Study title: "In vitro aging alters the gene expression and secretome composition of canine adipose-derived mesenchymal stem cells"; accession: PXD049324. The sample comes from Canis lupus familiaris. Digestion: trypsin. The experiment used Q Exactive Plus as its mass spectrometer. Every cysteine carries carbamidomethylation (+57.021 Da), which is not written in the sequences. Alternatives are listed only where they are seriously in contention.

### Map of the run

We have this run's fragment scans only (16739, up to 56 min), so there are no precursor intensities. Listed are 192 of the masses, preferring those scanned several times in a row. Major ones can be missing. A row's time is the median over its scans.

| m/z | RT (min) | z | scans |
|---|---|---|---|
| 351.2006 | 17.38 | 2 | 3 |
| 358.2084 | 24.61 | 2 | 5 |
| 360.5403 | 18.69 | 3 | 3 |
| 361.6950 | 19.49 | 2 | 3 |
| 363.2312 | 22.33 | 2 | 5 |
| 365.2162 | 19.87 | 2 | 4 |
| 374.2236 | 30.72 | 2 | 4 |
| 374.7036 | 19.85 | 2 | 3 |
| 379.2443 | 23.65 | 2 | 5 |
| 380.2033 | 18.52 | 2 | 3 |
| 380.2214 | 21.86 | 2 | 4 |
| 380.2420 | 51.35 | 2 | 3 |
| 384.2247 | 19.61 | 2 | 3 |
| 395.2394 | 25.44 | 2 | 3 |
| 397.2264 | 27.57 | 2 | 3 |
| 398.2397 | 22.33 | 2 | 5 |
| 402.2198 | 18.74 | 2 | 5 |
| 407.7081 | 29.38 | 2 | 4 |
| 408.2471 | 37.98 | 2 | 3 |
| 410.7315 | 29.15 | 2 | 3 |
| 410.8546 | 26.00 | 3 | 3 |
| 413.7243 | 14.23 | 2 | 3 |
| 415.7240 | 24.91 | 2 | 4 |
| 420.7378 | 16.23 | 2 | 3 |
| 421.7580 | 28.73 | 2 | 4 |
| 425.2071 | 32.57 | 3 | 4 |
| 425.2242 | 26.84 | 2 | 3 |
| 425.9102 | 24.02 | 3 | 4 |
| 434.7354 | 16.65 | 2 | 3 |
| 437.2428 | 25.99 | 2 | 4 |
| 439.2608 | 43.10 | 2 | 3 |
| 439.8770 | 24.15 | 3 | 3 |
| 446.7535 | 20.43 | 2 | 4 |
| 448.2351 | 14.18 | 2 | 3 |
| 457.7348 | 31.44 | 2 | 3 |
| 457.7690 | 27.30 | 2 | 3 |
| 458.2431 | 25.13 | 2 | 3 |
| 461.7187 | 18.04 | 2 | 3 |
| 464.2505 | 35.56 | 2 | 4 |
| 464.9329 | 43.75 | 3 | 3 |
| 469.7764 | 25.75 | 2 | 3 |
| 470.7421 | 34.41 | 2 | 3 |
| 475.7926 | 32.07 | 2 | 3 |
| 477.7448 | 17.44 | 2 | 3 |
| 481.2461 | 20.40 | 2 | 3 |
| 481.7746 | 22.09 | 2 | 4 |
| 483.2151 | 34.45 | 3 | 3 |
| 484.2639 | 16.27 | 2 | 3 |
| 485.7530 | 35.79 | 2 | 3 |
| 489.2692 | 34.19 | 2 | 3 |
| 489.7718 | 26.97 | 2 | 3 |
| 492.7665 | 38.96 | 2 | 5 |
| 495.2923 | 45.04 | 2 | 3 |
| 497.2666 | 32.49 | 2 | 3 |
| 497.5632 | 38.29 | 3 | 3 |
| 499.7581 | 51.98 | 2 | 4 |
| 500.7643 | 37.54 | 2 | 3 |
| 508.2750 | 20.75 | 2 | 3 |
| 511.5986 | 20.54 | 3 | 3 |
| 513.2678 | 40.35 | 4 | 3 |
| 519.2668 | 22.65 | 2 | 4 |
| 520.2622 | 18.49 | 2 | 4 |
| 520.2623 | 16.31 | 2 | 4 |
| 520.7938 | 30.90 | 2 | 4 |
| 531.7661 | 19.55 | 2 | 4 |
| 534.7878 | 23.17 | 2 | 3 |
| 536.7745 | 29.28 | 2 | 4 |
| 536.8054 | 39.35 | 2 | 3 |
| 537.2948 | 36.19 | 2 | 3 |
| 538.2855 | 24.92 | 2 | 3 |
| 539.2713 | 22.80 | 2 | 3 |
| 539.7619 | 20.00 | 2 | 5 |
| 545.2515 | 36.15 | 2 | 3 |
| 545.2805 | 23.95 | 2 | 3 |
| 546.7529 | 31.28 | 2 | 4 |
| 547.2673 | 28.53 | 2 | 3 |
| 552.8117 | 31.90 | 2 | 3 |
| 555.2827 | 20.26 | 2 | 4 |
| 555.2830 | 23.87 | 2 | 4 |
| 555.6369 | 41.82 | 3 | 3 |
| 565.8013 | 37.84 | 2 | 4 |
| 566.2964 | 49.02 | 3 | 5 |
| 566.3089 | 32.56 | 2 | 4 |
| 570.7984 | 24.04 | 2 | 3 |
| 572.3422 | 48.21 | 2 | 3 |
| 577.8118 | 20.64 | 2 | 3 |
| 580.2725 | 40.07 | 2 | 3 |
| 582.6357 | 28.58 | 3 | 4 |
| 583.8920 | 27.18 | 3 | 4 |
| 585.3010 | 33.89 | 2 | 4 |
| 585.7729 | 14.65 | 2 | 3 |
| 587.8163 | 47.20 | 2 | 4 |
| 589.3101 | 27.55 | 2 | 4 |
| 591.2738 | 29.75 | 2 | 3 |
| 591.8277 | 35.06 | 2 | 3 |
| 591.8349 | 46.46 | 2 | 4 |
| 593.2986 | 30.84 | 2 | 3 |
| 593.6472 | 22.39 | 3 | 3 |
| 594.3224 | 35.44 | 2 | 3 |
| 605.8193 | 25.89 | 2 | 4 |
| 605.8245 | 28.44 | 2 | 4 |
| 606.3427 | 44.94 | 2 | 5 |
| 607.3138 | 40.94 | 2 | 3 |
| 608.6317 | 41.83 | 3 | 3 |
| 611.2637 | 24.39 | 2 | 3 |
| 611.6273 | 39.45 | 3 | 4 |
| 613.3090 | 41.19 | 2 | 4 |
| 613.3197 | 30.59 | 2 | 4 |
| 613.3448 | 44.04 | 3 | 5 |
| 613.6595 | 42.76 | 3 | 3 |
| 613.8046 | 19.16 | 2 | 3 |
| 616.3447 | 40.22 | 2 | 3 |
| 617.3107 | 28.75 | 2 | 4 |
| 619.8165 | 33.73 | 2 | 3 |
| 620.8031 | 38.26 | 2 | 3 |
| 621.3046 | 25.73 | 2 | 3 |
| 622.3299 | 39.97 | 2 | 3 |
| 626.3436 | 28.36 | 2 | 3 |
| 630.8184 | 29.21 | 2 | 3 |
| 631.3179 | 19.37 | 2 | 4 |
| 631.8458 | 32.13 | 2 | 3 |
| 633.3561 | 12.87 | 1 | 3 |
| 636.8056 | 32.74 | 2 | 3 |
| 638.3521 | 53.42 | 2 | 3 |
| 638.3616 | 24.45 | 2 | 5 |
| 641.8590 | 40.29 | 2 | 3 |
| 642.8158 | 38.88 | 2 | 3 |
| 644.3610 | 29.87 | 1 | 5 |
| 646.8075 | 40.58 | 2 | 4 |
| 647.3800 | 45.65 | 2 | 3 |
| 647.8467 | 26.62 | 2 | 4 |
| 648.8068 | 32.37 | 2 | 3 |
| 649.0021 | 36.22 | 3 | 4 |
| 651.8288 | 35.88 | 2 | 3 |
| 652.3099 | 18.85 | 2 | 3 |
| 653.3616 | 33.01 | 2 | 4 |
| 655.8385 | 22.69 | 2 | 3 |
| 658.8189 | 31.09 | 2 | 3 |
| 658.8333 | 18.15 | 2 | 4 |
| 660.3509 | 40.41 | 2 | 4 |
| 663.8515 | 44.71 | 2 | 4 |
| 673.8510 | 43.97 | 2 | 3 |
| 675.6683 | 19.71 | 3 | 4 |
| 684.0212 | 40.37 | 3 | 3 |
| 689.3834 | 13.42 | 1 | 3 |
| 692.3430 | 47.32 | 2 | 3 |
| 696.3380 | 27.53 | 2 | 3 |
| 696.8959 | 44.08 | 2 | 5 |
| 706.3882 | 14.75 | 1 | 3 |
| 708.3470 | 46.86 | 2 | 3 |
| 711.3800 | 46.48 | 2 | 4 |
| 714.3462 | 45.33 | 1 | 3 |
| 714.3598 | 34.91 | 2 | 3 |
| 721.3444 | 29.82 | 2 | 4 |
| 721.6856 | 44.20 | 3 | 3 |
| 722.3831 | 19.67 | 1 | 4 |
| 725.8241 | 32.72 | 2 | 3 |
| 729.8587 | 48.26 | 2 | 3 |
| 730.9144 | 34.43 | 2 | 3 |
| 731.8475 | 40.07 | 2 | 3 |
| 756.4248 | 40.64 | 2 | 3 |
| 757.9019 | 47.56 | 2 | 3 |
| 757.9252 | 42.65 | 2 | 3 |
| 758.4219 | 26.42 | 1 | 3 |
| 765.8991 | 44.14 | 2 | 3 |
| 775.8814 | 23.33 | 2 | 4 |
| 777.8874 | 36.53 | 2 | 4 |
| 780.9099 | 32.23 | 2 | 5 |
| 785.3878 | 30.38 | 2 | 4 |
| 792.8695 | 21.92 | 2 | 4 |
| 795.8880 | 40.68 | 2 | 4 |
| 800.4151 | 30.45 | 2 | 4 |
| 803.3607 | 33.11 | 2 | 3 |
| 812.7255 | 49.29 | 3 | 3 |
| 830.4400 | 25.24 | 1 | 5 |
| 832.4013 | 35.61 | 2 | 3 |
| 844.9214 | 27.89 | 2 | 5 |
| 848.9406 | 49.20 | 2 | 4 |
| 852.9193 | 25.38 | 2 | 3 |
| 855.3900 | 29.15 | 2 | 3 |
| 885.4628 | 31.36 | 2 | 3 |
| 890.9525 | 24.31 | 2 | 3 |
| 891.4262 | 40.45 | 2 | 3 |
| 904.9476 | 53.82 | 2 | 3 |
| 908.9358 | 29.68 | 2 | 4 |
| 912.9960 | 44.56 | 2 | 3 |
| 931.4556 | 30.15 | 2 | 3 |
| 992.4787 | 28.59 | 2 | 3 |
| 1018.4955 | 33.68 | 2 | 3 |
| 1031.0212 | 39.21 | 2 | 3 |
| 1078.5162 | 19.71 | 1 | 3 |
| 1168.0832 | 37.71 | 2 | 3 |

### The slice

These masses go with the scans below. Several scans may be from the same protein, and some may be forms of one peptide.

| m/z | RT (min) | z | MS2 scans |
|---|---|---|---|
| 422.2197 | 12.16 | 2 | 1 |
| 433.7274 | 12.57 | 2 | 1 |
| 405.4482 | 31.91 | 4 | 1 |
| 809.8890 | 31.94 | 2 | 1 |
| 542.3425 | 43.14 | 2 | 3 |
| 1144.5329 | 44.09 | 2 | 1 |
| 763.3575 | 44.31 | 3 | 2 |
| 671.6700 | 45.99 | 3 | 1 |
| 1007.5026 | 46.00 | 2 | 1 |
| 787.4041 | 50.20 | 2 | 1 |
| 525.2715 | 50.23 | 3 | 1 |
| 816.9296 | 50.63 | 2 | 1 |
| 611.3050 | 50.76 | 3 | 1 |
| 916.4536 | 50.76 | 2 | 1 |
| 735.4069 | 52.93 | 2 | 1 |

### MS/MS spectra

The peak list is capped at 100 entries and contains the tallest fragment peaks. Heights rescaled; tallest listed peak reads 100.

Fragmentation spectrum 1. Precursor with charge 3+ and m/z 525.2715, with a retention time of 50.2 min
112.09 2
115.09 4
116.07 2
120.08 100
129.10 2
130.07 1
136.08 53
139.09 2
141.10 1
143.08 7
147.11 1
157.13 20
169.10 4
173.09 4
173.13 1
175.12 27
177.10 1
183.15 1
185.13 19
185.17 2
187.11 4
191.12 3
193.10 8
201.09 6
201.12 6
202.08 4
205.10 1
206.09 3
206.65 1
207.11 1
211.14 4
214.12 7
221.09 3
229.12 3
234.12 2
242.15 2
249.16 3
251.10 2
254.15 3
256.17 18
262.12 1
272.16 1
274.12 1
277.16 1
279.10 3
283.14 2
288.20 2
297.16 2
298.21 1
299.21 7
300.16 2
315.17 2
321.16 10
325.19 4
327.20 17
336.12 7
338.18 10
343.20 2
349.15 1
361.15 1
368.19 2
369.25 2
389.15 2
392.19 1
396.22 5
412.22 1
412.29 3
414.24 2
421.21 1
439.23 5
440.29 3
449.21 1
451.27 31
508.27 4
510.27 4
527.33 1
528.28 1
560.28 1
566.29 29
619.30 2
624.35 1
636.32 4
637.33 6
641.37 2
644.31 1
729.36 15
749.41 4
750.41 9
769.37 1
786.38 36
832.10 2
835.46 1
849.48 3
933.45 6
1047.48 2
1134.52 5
Interpretation: LAAAISNFGYDLYR
Confidence in the match: high, 99%
Source protein: Serpin family F member 1 (SERPINF1, A0A8C0PWC9)
What each peak is:
175.12 → y1
338.18 → y2
451.27 → y3
566.29 → y4
729.36 → y5
786.38 → y6
933.45 → y7
1134.52 → y9
185.13 → b2
256.17 → b3
327.20 → b4
440.29 → b5
641.37 → b7
321.16 → y2-NH3
157.13 → a2
299.21 → a4
412.29 → a5
115.09 → int(AA-CO)
143.08 → int(AA)
173.13 → int(IS-CO)
177.10 → int(FG-CO)
193.10 → int(GY-CO)
201.12 → int(IS)
202.08 → int(SN)
205.10 → int(FG)
214.12 → int(AAA)
221.09 → int(GY)
229.12 → int(DL)
234.12 → int(NF-CO)
249.16 → int(LY-CO)
251.10 → int(YD-CO)
254.15 → int(AIS-H2O)
262.12 → int(NF)
272.16 → int(AIS)
277.16 → int(LY)
279.10 → int(YD)
297.16 → int(ISN-H2O)
315.17 → int(ISN)
336.12 → int(GYD)
343.20 → int(AAIS)
349.15 → int(SNF)
112.09 → imm R-NH3
120.08 → imm F
136.08 → imm Y

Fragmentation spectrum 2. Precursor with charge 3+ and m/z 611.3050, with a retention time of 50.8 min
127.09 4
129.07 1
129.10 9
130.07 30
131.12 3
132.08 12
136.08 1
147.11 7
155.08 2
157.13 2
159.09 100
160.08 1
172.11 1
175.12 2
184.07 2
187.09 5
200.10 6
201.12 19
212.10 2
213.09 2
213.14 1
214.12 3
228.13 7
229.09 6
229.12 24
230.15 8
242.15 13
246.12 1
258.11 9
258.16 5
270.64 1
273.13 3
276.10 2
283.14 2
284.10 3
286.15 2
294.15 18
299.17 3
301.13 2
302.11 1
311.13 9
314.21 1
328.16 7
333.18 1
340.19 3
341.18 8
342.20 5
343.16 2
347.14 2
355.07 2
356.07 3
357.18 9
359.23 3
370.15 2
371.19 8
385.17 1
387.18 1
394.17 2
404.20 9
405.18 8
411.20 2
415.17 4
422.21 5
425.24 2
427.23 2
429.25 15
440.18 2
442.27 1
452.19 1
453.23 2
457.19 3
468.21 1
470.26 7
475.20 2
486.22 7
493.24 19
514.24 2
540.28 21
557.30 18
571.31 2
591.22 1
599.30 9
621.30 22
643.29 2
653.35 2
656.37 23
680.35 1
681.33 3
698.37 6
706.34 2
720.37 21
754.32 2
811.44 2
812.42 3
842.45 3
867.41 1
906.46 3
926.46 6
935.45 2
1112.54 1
Interpretation: LDLQEVNNWVQAQM[Oxidation]K
Confidence in the match: high, 99%
Source protein: Serpin family F member 1 (SERPINF1, A0A8C0PWC9)
What each peak is:
147.11 → y1
294.15 → y2
422.21 → y3
493.24 → y4
621.30 → y5
720.37 → y6
906.46 → y7
229.12 → b2
342.20 → b3
470.26 → b4
599.30 → b5
698.37 → b6
812.42 → b7
926.46 → b8
1112.54 → b9
129.10 → y1-H2O
230.15 → y2-CH4SO
404.20 → y3-H2O
405.18 → y3-NH3
429.25 → y4-CH4SO
557.30 → y5-CH4SO
656.37 → y6-CH4SO
842.45 → y7-CH4SO
453.23 → b4-NH3
201.12 → a2
314.21 → a3
571.31 → a5
172.11 → int(QA-CO)
200.10 → int(QA)
214.12 → int(VN)
228.13 → int(VQ)
229.09 → int(NN)
242.15 → int(LQ)
258.11 → int(QE)
258.16 → int(WV-CO)
273.13 → int(NW-CO)
276.10 → int(QM[Oxidation])
286.15 → int(WV)
299.17 → int(VQA)
301.13 → int(NW)
328.16 → int(VNN)
343.16 → int(EVN)
347.14 → int(AQM[Oxidation])
357.18 → int(DLQ)
371.19 → int(LQE)
415.17 → int(NNW)
427.23 → int(VQAQ)
475.20 → int(QAQM[Oxidation])
486.22 → int(DLQE)
514.24 → int(VNNW)
159.09 → imm W

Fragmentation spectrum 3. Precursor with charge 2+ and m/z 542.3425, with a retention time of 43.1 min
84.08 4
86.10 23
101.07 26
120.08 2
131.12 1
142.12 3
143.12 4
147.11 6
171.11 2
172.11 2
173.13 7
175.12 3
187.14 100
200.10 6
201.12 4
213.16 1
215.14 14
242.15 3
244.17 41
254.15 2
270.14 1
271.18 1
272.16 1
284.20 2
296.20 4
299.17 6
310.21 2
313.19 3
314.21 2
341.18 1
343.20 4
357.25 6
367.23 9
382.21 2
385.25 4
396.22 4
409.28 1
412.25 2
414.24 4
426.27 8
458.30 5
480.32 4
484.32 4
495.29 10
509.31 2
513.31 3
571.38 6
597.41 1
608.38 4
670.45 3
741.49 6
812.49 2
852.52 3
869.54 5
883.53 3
Interpretation: TIQAVLTIPK
Confidence in the match: high, 99%
Source protein: Serpin family F member 1 (SERPINF1, A0A8C0PWC9)
What each peak is:
147.11 → y1
244.17 → y2
357.25 → y3
458.30 → y4
571.38 → y5
670.45 → y6
741.49 → y7
869.54 → y8
215.14 → b2
343.20 → b3
414.24 → b4
513.31 → b5
852.52 → y8-NH3
426.27 → y8-H2O++
396.22 → b4-H2O
495.29 → b5-H2O
608.38 → b6-H2O
187.14 → a2
143.12 → int(AV-CO)
171.11 → int(AV)
172.11 → int(QA-CO)
200.10 → int(QA)
213.16 → int(VL)
242.15 → int(IQ)
284.20 → int(AVL)
296.20 → int(VLT-H2O)
299.17 → int(QAV)
313.19 → int(IQA)
314.21 → int(VLT)
385.25 → int(AVLT)
412.25 → int(IQAV)
84.08 → imm K-NH3
86.10 → imm L/I
101.07 → imm Q

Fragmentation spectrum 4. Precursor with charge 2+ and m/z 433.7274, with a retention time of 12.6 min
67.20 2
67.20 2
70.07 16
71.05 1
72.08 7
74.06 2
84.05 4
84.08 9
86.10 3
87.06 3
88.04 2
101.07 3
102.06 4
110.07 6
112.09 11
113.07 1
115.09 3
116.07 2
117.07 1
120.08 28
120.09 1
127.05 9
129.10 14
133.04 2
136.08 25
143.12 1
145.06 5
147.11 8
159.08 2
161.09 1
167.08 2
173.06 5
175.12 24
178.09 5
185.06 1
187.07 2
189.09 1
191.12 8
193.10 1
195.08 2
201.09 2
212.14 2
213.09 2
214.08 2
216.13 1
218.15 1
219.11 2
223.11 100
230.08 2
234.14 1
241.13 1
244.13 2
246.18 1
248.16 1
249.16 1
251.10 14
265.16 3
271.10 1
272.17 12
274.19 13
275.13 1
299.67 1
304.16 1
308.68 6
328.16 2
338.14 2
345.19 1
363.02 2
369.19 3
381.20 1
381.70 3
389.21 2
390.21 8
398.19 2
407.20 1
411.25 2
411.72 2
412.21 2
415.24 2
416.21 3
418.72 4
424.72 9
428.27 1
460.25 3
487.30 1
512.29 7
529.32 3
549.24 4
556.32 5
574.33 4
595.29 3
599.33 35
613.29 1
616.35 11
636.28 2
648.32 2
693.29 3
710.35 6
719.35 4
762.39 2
Interpretation: SYSTRPR
Confidence in the match: high, 99%
Source protein: Serpin family F member 1 (SERPINF1, A0A8C0PWC9)
What each peak is:
175.12 → y1
272.17 → y2
428.27 → y3
529.32 → y4
265.16 → y4++
616.35 → y5
308.68 → y5++
390.21 → y6++
251.10 → b2
338.14 → b3
595.29 → b5
411.25 → y3-NH3
512.29 → y4-NH3
599.33 → y5-NH3
299.67 → y5-H2O++
762.39 → y6-NH3
381.20 → y6-H2O++
381.70 → y6-NH3++
223.11 → a2
424.72 → p-H2O++
161.09 → int(ST-CO)
189.09 → int(ST)
345.19 → int(STR)
70.07 → imm P
74.06 → imm T
112.09 → imm R-NH3
136.08 → imm Y
Apparently also in the isolation window: GDGSCDVR [z=2] - b2 173.06, b3 230.08, y2 274.19, y3 389.21, y4 549.24, y5 636.28

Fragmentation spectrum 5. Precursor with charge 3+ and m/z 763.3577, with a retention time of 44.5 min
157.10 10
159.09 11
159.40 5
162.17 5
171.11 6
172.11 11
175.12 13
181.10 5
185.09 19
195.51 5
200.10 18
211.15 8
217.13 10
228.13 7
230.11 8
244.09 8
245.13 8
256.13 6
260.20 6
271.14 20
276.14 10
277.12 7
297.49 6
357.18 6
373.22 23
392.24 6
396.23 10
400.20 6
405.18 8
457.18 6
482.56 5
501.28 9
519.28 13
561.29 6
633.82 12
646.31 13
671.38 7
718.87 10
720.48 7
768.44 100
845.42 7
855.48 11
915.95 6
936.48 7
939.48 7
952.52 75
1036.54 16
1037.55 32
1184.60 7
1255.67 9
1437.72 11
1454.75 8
Interpretation: AGFEWNEDGAGTTPSPGLQPTR
Confidence in the match: fairly high, 90%
Source protein: Serpin family F member 1 (SERPINF1, A0A8C0PWC9)
What each peak is:
175.12 → y1
373.22 → y3
501.28 → y4
671.38 → y6
768.44 → y7
952.52 → y9
276.14 → b3
405.18 → b4
1036.54 → y10-NH3
1437.72 → y15-NH3
157.10 → int(PS-CO)
171.11 → int(GL)
185.09 → int(PS)
230.11 → int(AGT)
244.09 → int(NE)
277.12 → int(FE)
357.18 → int(GTTP)
396.23 → int(PGLQ)
159.09 → imm W

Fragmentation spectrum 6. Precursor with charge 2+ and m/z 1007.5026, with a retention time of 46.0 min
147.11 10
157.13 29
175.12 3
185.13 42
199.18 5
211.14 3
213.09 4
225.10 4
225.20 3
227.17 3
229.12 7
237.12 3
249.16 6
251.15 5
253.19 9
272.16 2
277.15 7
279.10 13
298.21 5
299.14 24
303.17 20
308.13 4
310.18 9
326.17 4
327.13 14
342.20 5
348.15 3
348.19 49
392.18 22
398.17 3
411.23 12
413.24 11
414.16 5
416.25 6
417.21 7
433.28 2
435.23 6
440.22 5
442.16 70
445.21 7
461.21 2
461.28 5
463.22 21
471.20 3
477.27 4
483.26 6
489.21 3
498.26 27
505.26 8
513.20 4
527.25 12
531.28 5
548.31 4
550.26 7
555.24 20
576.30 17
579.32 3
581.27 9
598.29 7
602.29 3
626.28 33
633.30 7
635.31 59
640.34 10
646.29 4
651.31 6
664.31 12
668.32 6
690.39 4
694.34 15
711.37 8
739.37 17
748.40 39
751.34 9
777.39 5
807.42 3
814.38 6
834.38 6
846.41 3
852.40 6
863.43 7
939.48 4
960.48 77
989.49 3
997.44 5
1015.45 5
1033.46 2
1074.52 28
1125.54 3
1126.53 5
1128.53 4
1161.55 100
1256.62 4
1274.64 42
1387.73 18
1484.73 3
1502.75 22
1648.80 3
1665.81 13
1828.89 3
Interpretation: ALYYDLISNPDIHSTYK at M+1
Confidence in the match: high, 99%
Source protein: Serpin family F member 1 (SERPINF1, A0A8C0PWC9)
What each peak is:
147.11 → y1
310.18 → y2
411.23 → y3
498.26 → y4
635.31 → y5
748.40 → y6
863.43 → y7
960.48 → y8
1074.52 → y9
1161.55 → y10
1274.64 → y11
1387.73 → y12
1502.75 → y13
1665.81 → y14
1828.89 → y15
185.13 → b2
348.19 → b3
626.28 → b5
739.37 → b6
939.48 → b8
846.41 → y7-NH3
1256.62 → y11-H2O
1484.73 → y13-H2O
157.13 → a2
598.29 → a5
711.37 → a6
199.18 → int(LI-CO)
213.09 → int(PD)
225.10 → int(HS)
227.17 → int(LI)
229.12 → int(DL)
249.16 → int(LY-CO)
251.15 → int(IH)
277.15 → int(LY)
279.10 → int(YD)
299.14 → int(YY-CO)
326.17 → int(PDI)
327.13 → int(YY)
342.20 → int(DLI)
392.18 → int(YDL)
414.16 → int(SNPD)
440.22 → int(LYY)
442.16 → int(YYD)
505.26 → int(YDLI)
550.26 → int(PDIHS)
555.24 → int(LYYD)
651.31 → int(PDIHST)

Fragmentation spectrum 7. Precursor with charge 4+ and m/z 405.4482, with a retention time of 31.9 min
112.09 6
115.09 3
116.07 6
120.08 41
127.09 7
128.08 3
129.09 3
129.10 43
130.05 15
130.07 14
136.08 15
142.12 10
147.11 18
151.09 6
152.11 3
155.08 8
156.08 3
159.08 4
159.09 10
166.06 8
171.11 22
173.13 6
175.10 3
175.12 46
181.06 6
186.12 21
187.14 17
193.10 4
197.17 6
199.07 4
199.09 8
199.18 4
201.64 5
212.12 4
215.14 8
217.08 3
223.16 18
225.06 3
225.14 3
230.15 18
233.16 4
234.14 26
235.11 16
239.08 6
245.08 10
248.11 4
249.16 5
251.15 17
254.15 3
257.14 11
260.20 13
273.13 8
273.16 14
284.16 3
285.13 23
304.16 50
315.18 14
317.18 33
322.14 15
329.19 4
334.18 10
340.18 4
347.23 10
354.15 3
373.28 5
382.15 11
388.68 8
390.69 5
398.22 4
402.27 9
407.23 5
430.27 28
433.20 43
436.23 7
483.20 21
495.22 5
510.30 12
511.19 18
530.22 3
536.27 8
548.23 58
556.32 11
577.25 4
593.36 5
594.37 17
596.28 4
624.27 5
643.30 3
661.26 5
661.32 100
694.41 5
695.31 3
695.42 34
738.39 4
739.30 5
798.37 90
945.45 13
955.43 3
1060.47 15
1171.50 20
Interpretation: KTSLEDFHLDEER
Confidence in the match: high, 99%
Source protein: Serpin family F member 1 (SERPINF1, A0A8C0PWC9)
What each peak is:
175.12 → y1
304.16 → y2
433.20 → y3
548.23 → y4
661.32 → y5
798.37 → y6
945.45 → y7
1060.47 → y8
230.15 → b2
317.18 → b3
430.27 → b4
530.22 → y4-H2O
390.69 → y6-H2O++
1171.50 → y9-H2O
402.27 → a4
217.08 → int(ED-CO)
223.16 → int(HL-CO)
245.08 → int(ED)
251.15 → int(HL)
257.14 → int(FH-CO)
285.13 → int(FH)
398.22 → int(FHL)
495.22 → int(HLDE)
112.09 → imm R-NH3
120.08 → imm F

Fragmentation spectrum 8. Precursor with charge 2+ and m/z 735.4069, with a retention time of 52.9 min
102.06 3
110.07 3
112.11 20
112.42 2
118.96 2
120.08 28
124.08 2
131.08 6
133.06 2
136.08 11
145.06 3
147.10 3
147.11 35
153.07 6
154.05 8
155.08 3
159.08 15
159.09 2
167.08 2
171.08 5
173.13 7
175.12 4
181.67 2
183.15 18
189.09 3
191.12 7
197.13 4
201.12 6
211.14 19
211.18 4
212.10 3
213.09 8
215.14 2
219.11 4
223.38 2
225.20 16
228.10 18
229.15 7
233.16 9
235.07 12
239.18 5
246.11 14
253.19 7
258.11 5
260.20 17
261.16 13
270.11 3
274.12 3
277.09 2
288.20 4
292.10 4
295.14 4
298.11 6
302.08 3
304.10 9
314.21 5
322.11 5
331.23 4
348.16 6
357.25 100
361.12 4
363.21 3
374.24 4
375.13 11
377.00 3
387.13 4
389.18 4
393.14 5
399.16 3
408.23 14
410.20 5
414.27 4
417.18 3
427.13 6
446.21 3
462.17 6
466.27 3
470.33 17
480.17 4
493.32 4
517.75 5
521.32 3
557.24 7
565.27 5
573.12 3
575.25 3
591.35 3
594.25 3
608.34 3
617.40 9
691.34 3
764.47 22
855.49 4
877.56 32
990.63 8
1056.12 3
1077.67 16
Interpretation: TGSM[Oxidation]SIIFFLPLK
Confidence in the match: high, 99%
Source protein: Serpin family F member 1 (SERPINF1, A0A8C0PWC9)
What each peak is:
147.11 → y1
260.20 → y2
357.25 → y3
470.33 → y4
617.40 → y5
764.47 → y6
877.56 → y7
990.63 → y8
1077.67 → y9
159.08 → b2
246.11 → b3
393.14 → b4
480.17 → b5
228.10 → b3-H2O
375.13 → b4-H2O
462.17 → b5-H2O
575.25 → b6-H2O
131.08 → a2
145.06 → int(GS)
173.13 → int(SI-CO)
183.15 → int(LP-CO)
201.12 → int(SI)
211.14 → int(LP)
233.16 → int(IF-CO)
235.07 → int(SM[Oxidation])
261.16 → int(IF)
292.10 → int(GSM[Oxidation])
295.14 → int(FF)
304.10 → int(SM[Oxidation]S-H2O)
314.21 → int(SII)
322.11 → int(SM[Oxidation]S)
348.16 → int(M[Oxidation]SI)
374.24 → int(IIF)
120.08 → imm F

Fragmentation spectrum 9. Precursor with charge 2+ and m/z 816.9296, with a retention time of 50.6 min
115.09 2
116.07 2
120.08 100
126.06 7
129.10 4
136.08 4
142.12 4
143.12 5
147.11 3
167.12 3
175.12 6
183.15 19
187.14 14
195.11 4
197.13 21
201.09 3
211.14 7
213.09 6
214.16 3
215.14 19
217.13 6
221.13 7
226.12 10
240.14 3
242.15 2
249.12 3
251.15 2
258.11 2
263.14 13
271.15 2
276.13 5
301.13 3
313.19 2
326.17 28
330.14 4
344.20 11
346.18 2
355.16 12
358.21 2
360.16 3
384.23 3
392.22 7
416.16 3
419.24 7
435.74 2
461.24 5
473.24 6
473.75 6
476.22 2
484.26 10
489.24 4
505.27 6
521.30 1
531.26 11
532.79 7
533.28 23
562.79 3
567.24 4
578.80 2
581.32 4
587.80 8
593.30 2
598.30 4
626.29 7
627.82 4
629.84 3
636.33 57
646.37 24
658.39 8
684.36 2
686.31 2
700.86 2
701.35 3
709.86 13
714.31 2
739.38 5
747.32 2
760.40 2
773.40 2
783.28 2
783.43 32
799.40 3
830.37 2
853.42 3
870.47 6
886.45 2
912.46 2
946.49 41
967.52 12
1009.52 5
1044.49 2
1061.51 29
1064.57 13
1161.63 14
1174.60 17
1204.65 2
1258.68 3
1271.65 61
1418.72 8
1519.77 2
Interpretation: LTFPLDYHLNRPF
Confidence in the match: high, 99%
Source protein: Serpin family F member 1 (SERPINF1, A0A8C0PWC9)
What each peak is:
263.14 → y2
419.24 → y3
533.28 → y4
646.37 → y5
783.43 → y6
392.22 → y6++
946.49 → y7
473.75 → y7++
1061.51 → y8
531.26 → y8++
1174.60 → y9
587.80 → y9++
1271.65 → y10
636.33 → y10++
1418.72 → y11
709.86 → y11++
1519.77 → y12
215.14 → b2
1044.49 → y8-NH3
578.80 → y9-H2O++
627.82 → y10-NH3++
700.86 → y11-H2O++
701.35 → y11-NH3++
197.13 → b2-H2O
344.20 → b3-H2O
187.14 → a2
183.15 → int(PL-CO)
211.14 → int(PL)
221.13 → int(TF-CO)
249.12 → int(TF)
251.15 → int(HL)
271.15 → int(NR)
301.13 → int(YH)
326.17 → int(PLD)
346.18 → int(TFP)
358.21 → int(FPL)
384.23 → int(LNR)
416.16 → int(DYH)
473.24 → int(FPLD)
521.30 → int(HLNR)
626.29 → int(PLDYH)
739.38 → int(PLDYHL)
120.08 → imm F
136.08 → imm Y

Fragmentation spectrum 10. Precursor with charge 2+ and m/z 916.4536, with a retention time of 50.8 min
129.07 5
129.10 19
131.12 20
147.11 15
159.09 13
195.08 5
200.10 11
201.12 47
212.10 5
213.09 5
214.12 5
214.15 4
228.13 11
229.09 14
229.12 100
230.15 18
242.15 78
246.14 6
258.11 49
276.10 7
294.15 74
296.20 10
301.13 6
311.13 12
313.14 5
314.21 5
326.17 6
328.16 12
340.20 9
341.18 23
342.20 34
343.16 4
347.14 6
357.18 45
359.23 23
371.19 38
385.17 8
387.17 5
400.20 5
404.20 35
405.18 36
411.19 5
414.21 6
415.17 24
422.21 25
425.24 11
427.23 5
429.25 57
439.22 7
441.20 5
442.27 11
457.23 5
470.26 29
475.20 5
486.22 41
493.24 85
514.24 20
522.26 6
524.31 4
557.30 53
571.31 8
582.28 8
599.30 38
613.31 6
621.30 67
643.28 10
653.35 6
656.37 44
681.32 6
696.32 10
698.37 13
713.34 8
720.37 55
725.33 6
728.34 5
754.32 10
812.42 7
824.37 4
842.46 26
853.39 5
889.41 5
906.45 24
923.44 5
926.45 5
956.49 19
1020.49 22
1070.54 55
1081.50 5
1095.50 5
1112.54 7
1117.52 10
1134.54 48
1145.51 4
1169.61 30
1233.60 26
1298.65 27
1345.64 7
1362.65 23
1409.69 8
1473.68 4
The same neutral mass as scan 2, at another charge and at about the same time. The peaks in common include scan 2's b9, y1, y2, y3, y4, y5, y6 and y7.
Interpretation: LDLQEVNNWVQAQM[Oxidation]K
Confidence in the match: high, 99%
Source protein: Serpin family F member 1 (SERPINF1, A0A8C0PWC9)
What each peak is:
147.11 → y1
294.15 → y2
422.21 → y3
493.24 → y4
621.30 → y5
720.37 → y6
906.45 → y7
1020.49 → y8
1134.54 → y9
1233.60 → y10
1362.65 → y11
229.12 → b2
342.20 → b3
470.26 → b4
599.30 → b5
698.37 → b6
812.42 → b7
926.45 → b8
1112.54 → b9
129.10 → y1-H2O
230.15 → y2-CH4SO
404.20 → y3-H2O
405.18 → y3-NH3
429.25 → y4-CH4SO
557.30 → y5-CH4SO
656.37 → y6-CH4SO
842.46 → y7-CH4SO
889.41 → y7-NH3
956.49 → y8-CH4SO
1070.54 → y9-CH4SO
1117.52 → y9-NH3
1169.61 → y10-CH4SO
1298.65 → y11-CH4SO
1473.68 → y12-NH3
1095.50 → b9-NH3
201.12 → a2
314.21 → a3
442.27 → a4
571.31 → a5
200.10 → int(QA)
214.12 → int(VN)
214.15 → int(LQ-CO)
228.13 → int(VQ)
229.09 → int(NN)
242.15 → int(LQ)
258.11 → int(QE)
276.10 → int(QM[Oxidation])
301.13 → int(NW)
343.16 → int(EVN)
347.14 → int(AQM[Oxidation])
357.18 → int(DLQ)
371.19 → int(LQE)
400.20 → int(NWV)
414.21 → int(WVQ)
415.17 → int(NNW)
427.23 → int(VQAQ)
475.20 → int(QAQM[Oxidation])
486.22 → int(DLQE)
514.24 → int(VNNW)
159.09 → imm W

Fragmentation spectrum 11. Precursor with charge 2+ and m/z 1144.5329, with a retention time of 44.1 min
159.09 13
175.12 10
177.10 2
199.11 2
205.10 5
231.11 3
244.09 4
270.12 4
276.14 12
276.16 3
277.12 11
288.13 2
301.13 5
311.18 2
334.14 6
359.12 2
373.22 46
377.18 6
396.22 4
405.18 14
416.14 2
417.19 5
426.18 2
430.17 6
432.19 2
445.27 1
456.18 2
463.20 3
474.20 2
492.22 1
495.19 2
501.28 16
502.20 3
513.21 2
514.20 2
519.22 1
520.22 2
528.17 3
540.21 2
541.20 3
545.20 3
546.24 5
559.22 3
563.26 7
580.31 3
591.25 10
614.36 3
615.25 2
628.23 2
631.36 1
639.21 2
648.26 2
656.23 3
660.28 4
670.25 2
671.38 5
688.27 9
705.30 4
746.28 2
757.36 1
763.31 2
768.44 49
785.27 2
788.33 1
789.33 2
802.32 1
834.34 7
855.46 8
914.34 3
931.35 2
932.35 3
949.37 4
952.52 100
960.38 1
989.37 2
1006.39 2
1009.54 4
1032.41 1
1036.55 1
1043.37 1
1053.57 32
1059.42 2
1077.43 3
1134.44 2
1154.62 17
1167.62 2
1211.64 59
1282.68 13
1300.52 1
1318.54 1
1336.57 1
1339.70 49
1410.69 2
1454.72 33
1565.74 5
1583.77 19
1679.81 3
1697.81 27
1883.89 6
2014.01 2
Same neutral mass as scan 5, at another charge and at about the same time. Shared peaks include that scan's b3, b4, y1, y3, y4, y6, y7 and y9.
Interpretation: AGFEWNEDGAGTTPSPGLQPTR
Confidence in the match: high, 99%
Source protein: Serpin family F member 1 (SERPINF1, A0A8C0PWC9)
What each peak is:
175.12 → y1
276.16 → y2
373.22 → y3
501.28 → y4
614.36 → y5
671.38 → y6
768.44 → y7
855.46 → y8
952.52 → y9
1053.57 → y10
1154.62 → y11
1211.64 → y12
1282.68 → y13
1339.70 → y14
1454.72 → y15
1583.77 → y16
1697.81 → y17
1883.89 → y18
276.14 → b3
405.18 → b4
591.25 → b5
705.30 → b6
834.34 → b7
949.37 → b8
1006.39 → b9
1077.43 → b10
1134.44 → b11
1036.55 → y10-NH3
1679.81 → y17-H2O
688.27 → b6-NH3
931.35 → b8-H2O
989.37 → b9-NH3
1059.42 → b10-H2O
1318.54 → b13-H2O
377.18 → a4
563.26 → a5
177.10 → int(GF-CO)
199.11 → int(TP)
205.10 → int(GF)
244.09 → int(NE)
277.12 → int(FE)
301.13 → int(WN)
334.14 → int(GFE)
359.12 → int(NED)
396.22 → int(PGLQ)
416.14 → int(NEDG)
430.17 → int(EWN)
463.20 → int(FEW)
520.22 → int(GFEW)
545.20 → int(WNED)
580.31 → int(PSPGLQ)
159.09 → imm W

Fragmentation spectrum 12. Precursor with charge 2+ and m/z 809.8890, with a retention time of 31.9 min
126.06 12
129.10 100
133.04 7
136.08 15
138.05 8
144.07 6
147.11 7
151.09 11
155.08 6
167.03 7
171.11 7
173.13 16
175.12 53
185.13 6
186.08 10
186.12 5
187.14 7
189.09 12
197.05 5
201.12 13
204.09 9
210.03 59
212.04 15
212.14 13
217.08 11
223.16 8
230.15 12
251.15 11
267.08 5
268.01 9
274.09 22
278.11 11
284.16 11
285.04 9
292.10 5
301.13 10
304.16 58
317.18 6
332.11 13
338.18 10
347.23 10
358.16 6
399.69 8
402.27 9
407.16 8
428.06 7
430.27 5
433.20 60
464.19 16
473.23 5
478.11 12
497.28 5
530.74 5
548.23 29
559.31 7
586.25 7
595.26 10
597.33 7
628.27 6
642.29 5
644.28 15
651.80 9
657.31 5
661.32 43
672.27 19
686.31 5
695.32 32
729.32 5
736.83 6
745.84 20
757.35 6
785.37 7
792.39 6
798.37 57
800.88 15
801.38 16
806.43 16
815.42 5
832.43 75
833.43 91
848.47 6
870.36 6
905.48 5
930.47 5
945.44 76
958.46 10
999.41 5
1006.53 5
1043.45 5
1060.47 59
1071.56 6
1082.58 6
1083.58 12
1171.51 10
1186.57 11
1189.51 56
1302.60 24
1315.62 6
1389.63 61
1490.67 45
The same neutral mass as scan 7, at another charge and at about the same time. Shared peaks include scan 7's y1, y2, y3, y4, y5, y6, y7 and y8.
Interpretation: KTSLEDFHLDEER
Confidence in the match: high, 99%
Source protein: Serpin family F member 1 (SERPINF1, A0A8C0PWC9)
What each peak is:
175.12 → y1
304.16 → y2
433.20 → y3
548.23 → y4
661.32 → y5
798.37 → y6
399.69 → y6++
945.44 → y7
473.23 → y7++
1060.47 → y8
530.74 → y8++
1189.51 → y9
595.26 → y9++
1302.60 → y10
651.80 → y10++
1389.63 → y11
695.32 → y11++
1490.67 → y12
745.84 → y12++
230.15 → b2
317.18 → b3
430.27 → b4
559.31 → b5
958.46 → b8
1071.56 → b9
1186.57 → b10
1315.62 → b11
1043.45 → y8-NH3
1171.51 → y9-H2O
586.25 → y9-H2O++
686.31 → y11-H2O++
736.83 → y12-H2O++
212.14 → b2-H2O
657.31 → b6-NH3
402.27 → a4
930.47 → a8
800.88 → p-H2O++
801.38 → p-NH3++
173.13 → int(SL-CO)
189.09 → int(TS)
201.12 → int(SL)
223.16 → int(HL-CO)
251.15 → int(HL)
358.16 → int(LED)

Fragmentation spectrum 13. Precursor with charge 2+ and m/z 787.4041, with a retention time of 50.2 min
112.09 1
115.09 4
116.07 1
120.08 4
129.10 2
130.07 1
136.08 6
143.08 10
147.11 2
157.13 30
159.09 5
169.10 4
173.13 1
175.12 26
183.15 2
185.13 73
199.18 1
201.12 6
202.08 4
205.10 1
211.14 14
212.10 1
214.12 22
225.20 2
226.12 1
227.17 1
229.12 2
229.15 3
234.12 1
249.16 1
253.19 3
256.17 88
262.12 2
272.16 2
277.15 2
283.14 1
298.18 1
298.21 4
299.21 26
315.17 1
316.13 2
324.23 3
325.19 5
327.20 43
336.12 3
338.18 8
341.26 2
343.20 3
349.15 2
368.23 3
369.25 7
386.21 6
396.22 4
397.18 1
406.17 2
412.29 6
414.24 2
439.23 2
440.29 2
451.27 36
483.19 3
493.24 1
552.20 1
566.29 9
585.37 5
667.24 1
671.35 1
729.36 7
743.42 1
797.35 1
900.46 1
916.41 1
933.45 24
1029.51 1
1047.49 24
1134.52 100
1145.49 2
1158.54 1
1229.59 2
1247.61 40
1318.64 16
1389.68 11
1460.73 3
Same neutral mass as scan 1, in a different charge state and at about the same time. Shared peaks include scan 1's b5, y1, y2, y3, y4, y5, y7 and y9.
Interpretation: LAAAISNFGYDLYR
Confidence in the match: high, 99%
Source protein: Serpin family F member 1 (SERPINF1, A0A8C0PWC9)
What each peak is:
175.12 → y1
338.18 → y2
451.27 → y3
566.29 → y4
729.36 → y5
933.45 → y7
1047.49 → y8
1134.52 → y9
1247.61 → y10
1318.64 → y11
1389.68 → y12
1460.73 → y13
185.13 → b2
256.17 → b3
327.20 → b4
440.29 → b5
1229.59 → y10-H2O
157.13 → a2
299.21 → a4
412.29 → a5
115.09 → int(AA-CO)
143.08 → int(AA)
173.13 → int(IS-CO)
201.12 → int(IS)
202.08 → int(SN)
205.10 → int(FG)
214.12 → int(AAA)
229.12 → int(DL)
234.12 → int(NF-CO)
249.16 → int(LY-CO)
262.12 → int(NF)
272.16 → int(AIS)
277.15 → int(LY)
315.17 → int(ISN)
336.12 → int(GYD)
343.20 → int(AAIS)
349.15 → int(SNF)
406.17 → int(SNFG)
483.19 → int(FGYD)
112.09 → imm R-NH3
120.08 → imm F
136.08 → imm Y

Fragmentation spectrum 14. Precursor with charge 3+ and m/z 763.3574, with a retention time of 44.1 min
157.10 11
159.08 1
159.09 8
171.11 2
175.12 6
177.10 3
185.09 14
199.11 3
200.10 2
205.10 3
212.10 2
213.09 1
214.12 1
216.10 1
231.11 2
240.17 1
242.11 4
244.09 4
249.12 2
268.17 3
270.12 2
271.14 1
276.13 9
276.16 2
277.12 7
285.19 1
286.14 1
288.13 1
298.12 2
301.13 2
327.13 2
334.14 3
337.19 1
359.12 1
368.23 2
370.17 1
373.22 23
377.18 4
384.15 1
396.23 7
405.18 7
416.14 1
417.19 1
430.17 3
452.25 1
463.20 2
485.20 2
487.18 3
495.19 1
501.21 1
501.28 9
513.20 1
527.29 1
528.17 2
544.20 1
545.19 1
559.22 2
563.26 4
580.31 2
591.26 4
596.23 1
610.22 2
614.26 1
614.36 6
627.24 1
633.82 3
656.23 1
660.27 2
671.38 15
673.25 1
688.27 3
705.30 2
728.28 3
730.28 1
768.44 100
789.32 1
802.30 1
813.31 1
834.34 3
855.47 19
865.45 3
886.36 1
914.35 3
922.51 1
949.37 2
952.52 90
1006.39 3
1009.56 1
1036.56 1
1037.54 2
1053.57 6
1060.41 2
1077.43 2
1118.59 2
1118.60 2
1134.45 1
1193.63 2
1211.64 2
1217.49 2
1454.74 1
Same neutral mass as scan 11, at another charge and at about the same time. Shared peaks include scan 11's y4, y5, y6, y7, y8, y9, y10 and y12.
Interpretation: AGFEWNEDGAGTTPSPGLQPTR
Confidence in the match: high, 99%
Source protein: Serpin family F member 1 (SERPINF1, A0A8C0PWC9)
What each peak is:
175.12 → y1
276.16 → y2
373.22 → y3
501.28 → y4
614.36 → y5
671.38 → y6
768.44 → y7
855.47 → y8
952.52 → y9
1053.57 → y10
527.29 → y10++
1211.64 → y12
276.13 → b3
405.18 → b4
591.26 → b5
705.30 → b6
834.34 → b7
949.37 → b8
1006.39 → b9
1077.43 → b10
1134.45 → b11
1193.63 → y12-H2O
688.27 → b6-NH3
1217.49 → b12-H2O
377.18 → a4
563.26 → a5
157.10 → int(PS-CO)
171.11 → int(GL)
177.10 → int(GF-CO)
185.09 → int(PS)
199.11 → int(TP)
205.10 → int(GF)
216.10 → int(NE-CO)
242.11 → int(SPG)
244.09 → int(NE)
249.12 → int(FE-CO)
268.17 → int(PGL)
277.12 → int(FE)
286.14 → int(TPS)
301.13 → int(WN)
334.14 → int(GFE)
359.12 → int(NED)
396.23 → int(PGLQ)
416.14 → int(NEDG)
430.17 → int(EWN)
452.25 → int(PSPGL)
463.20 → int(FEW)
559.22 → int(EWNE)
580.31 → int(PSPGLQ)
159.09 → imm W

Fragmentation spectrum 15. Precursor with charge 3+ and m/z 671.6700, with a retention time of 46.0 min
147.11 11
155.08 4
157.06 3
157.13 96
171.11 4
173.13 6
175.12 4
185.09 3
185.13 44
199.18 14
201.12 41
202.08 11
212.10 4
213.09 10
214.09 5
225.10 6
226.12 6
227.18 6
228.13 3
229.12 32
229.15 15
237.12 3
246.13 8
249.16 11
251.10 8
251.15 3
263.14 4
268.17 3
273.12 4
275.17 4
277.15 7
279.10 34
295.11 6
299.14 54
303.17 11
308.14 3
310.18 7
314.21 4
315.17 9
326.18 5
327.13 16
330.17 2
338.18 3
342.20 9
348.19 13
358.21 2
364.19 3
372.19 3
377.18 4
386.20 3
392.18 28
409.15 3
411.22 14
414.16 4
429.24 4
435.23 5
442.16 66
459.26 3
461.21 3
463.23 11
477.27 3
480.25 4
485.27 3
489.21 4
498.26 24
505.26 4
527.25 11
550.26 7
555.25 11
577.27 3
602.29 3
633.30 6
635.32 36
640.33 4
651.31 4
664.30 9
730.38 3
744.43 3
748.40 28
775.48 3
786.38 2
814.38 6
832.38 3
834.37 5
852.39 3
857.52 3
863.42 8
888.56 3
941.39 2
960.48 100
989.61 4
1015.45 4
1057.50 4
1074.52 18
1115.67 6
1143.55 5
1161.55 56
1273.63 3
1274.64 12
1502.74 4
Interpretation: ALYYDLISNPDIHSTYK
Confidence in the match: high, 99%
Source protein: Serpin family F member 1 (SERPINF1, A0A8C0PWC9)
What each peak is:
147.11 → y1
310.18 → y2
411.22 → y3
498.26 → y4
635.32 → y5
748.40 → y6
863.42 → y7
960.48 → y8
1074.52 → y9
1161.55 → y10
1274.64 → y11
1502.74 → y13
185.13 → b2
348.19 → b3
730.38 → y6-H2O
1057.50 → y9-NH3
1143.55 → y10-H2O
157.13 → a2
173.13 → int(IS-CO)
185.09 → int(PD-CO)
199.18 → int(LI-CO)
201.12 → int(IS)
202.08 → int(SN)
212.10 → int(NP)
213.09 → int(PD)
225.10 → int(HS)
227.18 → int(LI)
229.12 → int(DL)
249.16 → int(LY-CO)
251.10 → int(YD-CO)
251.15 → int(IH)
277.15 → int(LY)
279.10 → int(YD)
299.14 → int(YY-CO)
314.21 → int(LIS)
327.13 → int(YY)
338.18 → int(IHS)
342.20 → int(DLI)
392.18 → int(YDL)
414.16 → int(SNPD)
442.16 → int(YYD)
463.23 → int(PDIH)
489.21 → int(HSTY)
505.26 → int(YDLI)
550.26 → int(PDIHS)
555.25 → int(LYYD)
651.31 → int(PDIHST)
Apparently also in the isolation window: LGGSAVISLEGKPL [z=2] - b2 171.11, b3 228.13, y2 229.15, b4 315.17, b5 386.20, b6 485.27

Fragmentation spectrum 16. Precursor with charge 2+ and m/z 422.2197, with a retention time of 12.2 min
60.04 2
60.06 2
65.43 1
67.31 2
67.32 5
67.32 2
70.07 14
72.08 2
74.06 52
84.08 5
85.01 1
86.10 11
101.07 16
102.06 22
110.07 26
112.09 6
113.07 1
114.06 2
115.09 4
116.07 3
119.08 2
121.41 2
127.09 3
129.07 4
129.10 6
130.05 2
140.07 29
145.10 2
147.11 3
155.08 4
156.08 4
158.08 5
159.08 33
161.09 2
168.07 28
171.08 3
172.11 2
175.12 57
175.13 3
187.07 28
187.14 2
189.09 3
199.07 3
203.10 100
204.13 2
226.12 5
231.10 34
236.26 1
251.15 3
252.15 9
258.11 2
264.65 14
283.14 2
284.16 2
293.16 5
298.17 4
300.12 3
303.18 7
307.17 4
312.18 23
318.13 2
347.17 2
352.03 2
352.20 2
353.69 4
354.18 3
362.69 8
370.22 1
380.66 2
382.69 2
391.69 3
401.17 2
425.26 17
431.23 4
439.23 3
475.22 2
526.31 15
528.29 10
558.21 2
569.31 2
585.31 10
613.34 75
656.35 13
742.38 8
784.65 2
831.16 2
Interpretation: TESTIHR
Confidence in the match: high, 99%
Source protein: Serpin family F member 1 (SERPINF1, A0A8C0PWC9)
What each peak is:
175.12 → y1
312.18 → y2
425.26 → y3
526.31 → y4
613.34 → y5
307.17 → y5++
742.38 → y6
231.10 → b2
318.13 → b3
298.17 → y5-H2O++
362.69 → y6-H2O++
300.12 → b3-H2O
401.17 → b4-H2O
74.06 → a1
203.10 → a2
161.09 → int(ST-CO)
171.08 → int(ST-H2O)
189.09 → int(ST)
251.15 → int(IH)
439.23 → int(STIH)
60.04 → imm S
86.10 → imm L/I
102.06 → imm E
110.07 → imm H
112.09 → imm R-NH3

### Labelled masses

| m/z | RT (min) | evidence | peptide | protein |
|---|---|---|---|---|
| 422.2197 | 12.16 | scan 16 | TESTIHR | SERPINF1 |
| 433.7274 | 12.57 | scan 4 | SYSTRPR | SERPINF1 |
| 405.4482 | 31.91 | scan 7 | KTSLEDFHLDEER | SERPINF1 |
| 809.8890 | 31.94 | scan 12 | KTSLEDFHLDEER | SERPINF1 |
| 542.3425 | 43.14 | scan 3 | TIQAVLTIPK | SERPINF1 |
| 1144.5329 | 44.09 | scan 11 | AGFEWNEDGAGTTPSPGLQPTR | SERPINF1 |
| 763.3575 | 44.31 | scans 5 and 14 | AGFEWNEDGAGTTPSPGLQPTR | SERPINF1 |
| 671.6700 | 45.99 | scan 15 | ALYYDLISNPDIHSTYK | SERPINF1 |
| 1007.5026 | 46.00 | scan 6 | ALYYDLISNPDIHSTYK at M+1 | SERPINF1 |
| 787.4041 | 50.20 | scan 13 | LAAAISNFGYDLYR | SERPINF1 |
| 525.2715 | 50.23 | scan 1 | LAAAISNFGYDLYR | SERPINF1 |
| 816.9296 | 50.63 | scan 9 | LTFPLDYHLNRPF | SERPINF1 |
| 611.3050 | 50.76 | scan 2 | LDLQEVNNWVQAQM[Oxidation]K | SERPINF1 |
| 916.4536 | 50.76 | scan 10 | LDLQEVNNWVQAQM[Oxidation]K | SERPINF1 |
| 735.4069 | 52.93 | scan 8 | TGSM[Oxidation]SIIFFLPLK | SERPINF1 |

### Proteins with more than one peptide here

- Scans 1, 2, 3, 4, 5, 6, 7, 8, 9, 10, 11, 12, 13, 14, 15 and 16: 10 peptides of Serpin family F member 1 (SERPINF1, A0A8C0PWC9). These scans cover residues 54-67, 100-123, 161-167, 175-189, 225-237, 269-281, 307-316 and 360-394 of its 418 residues.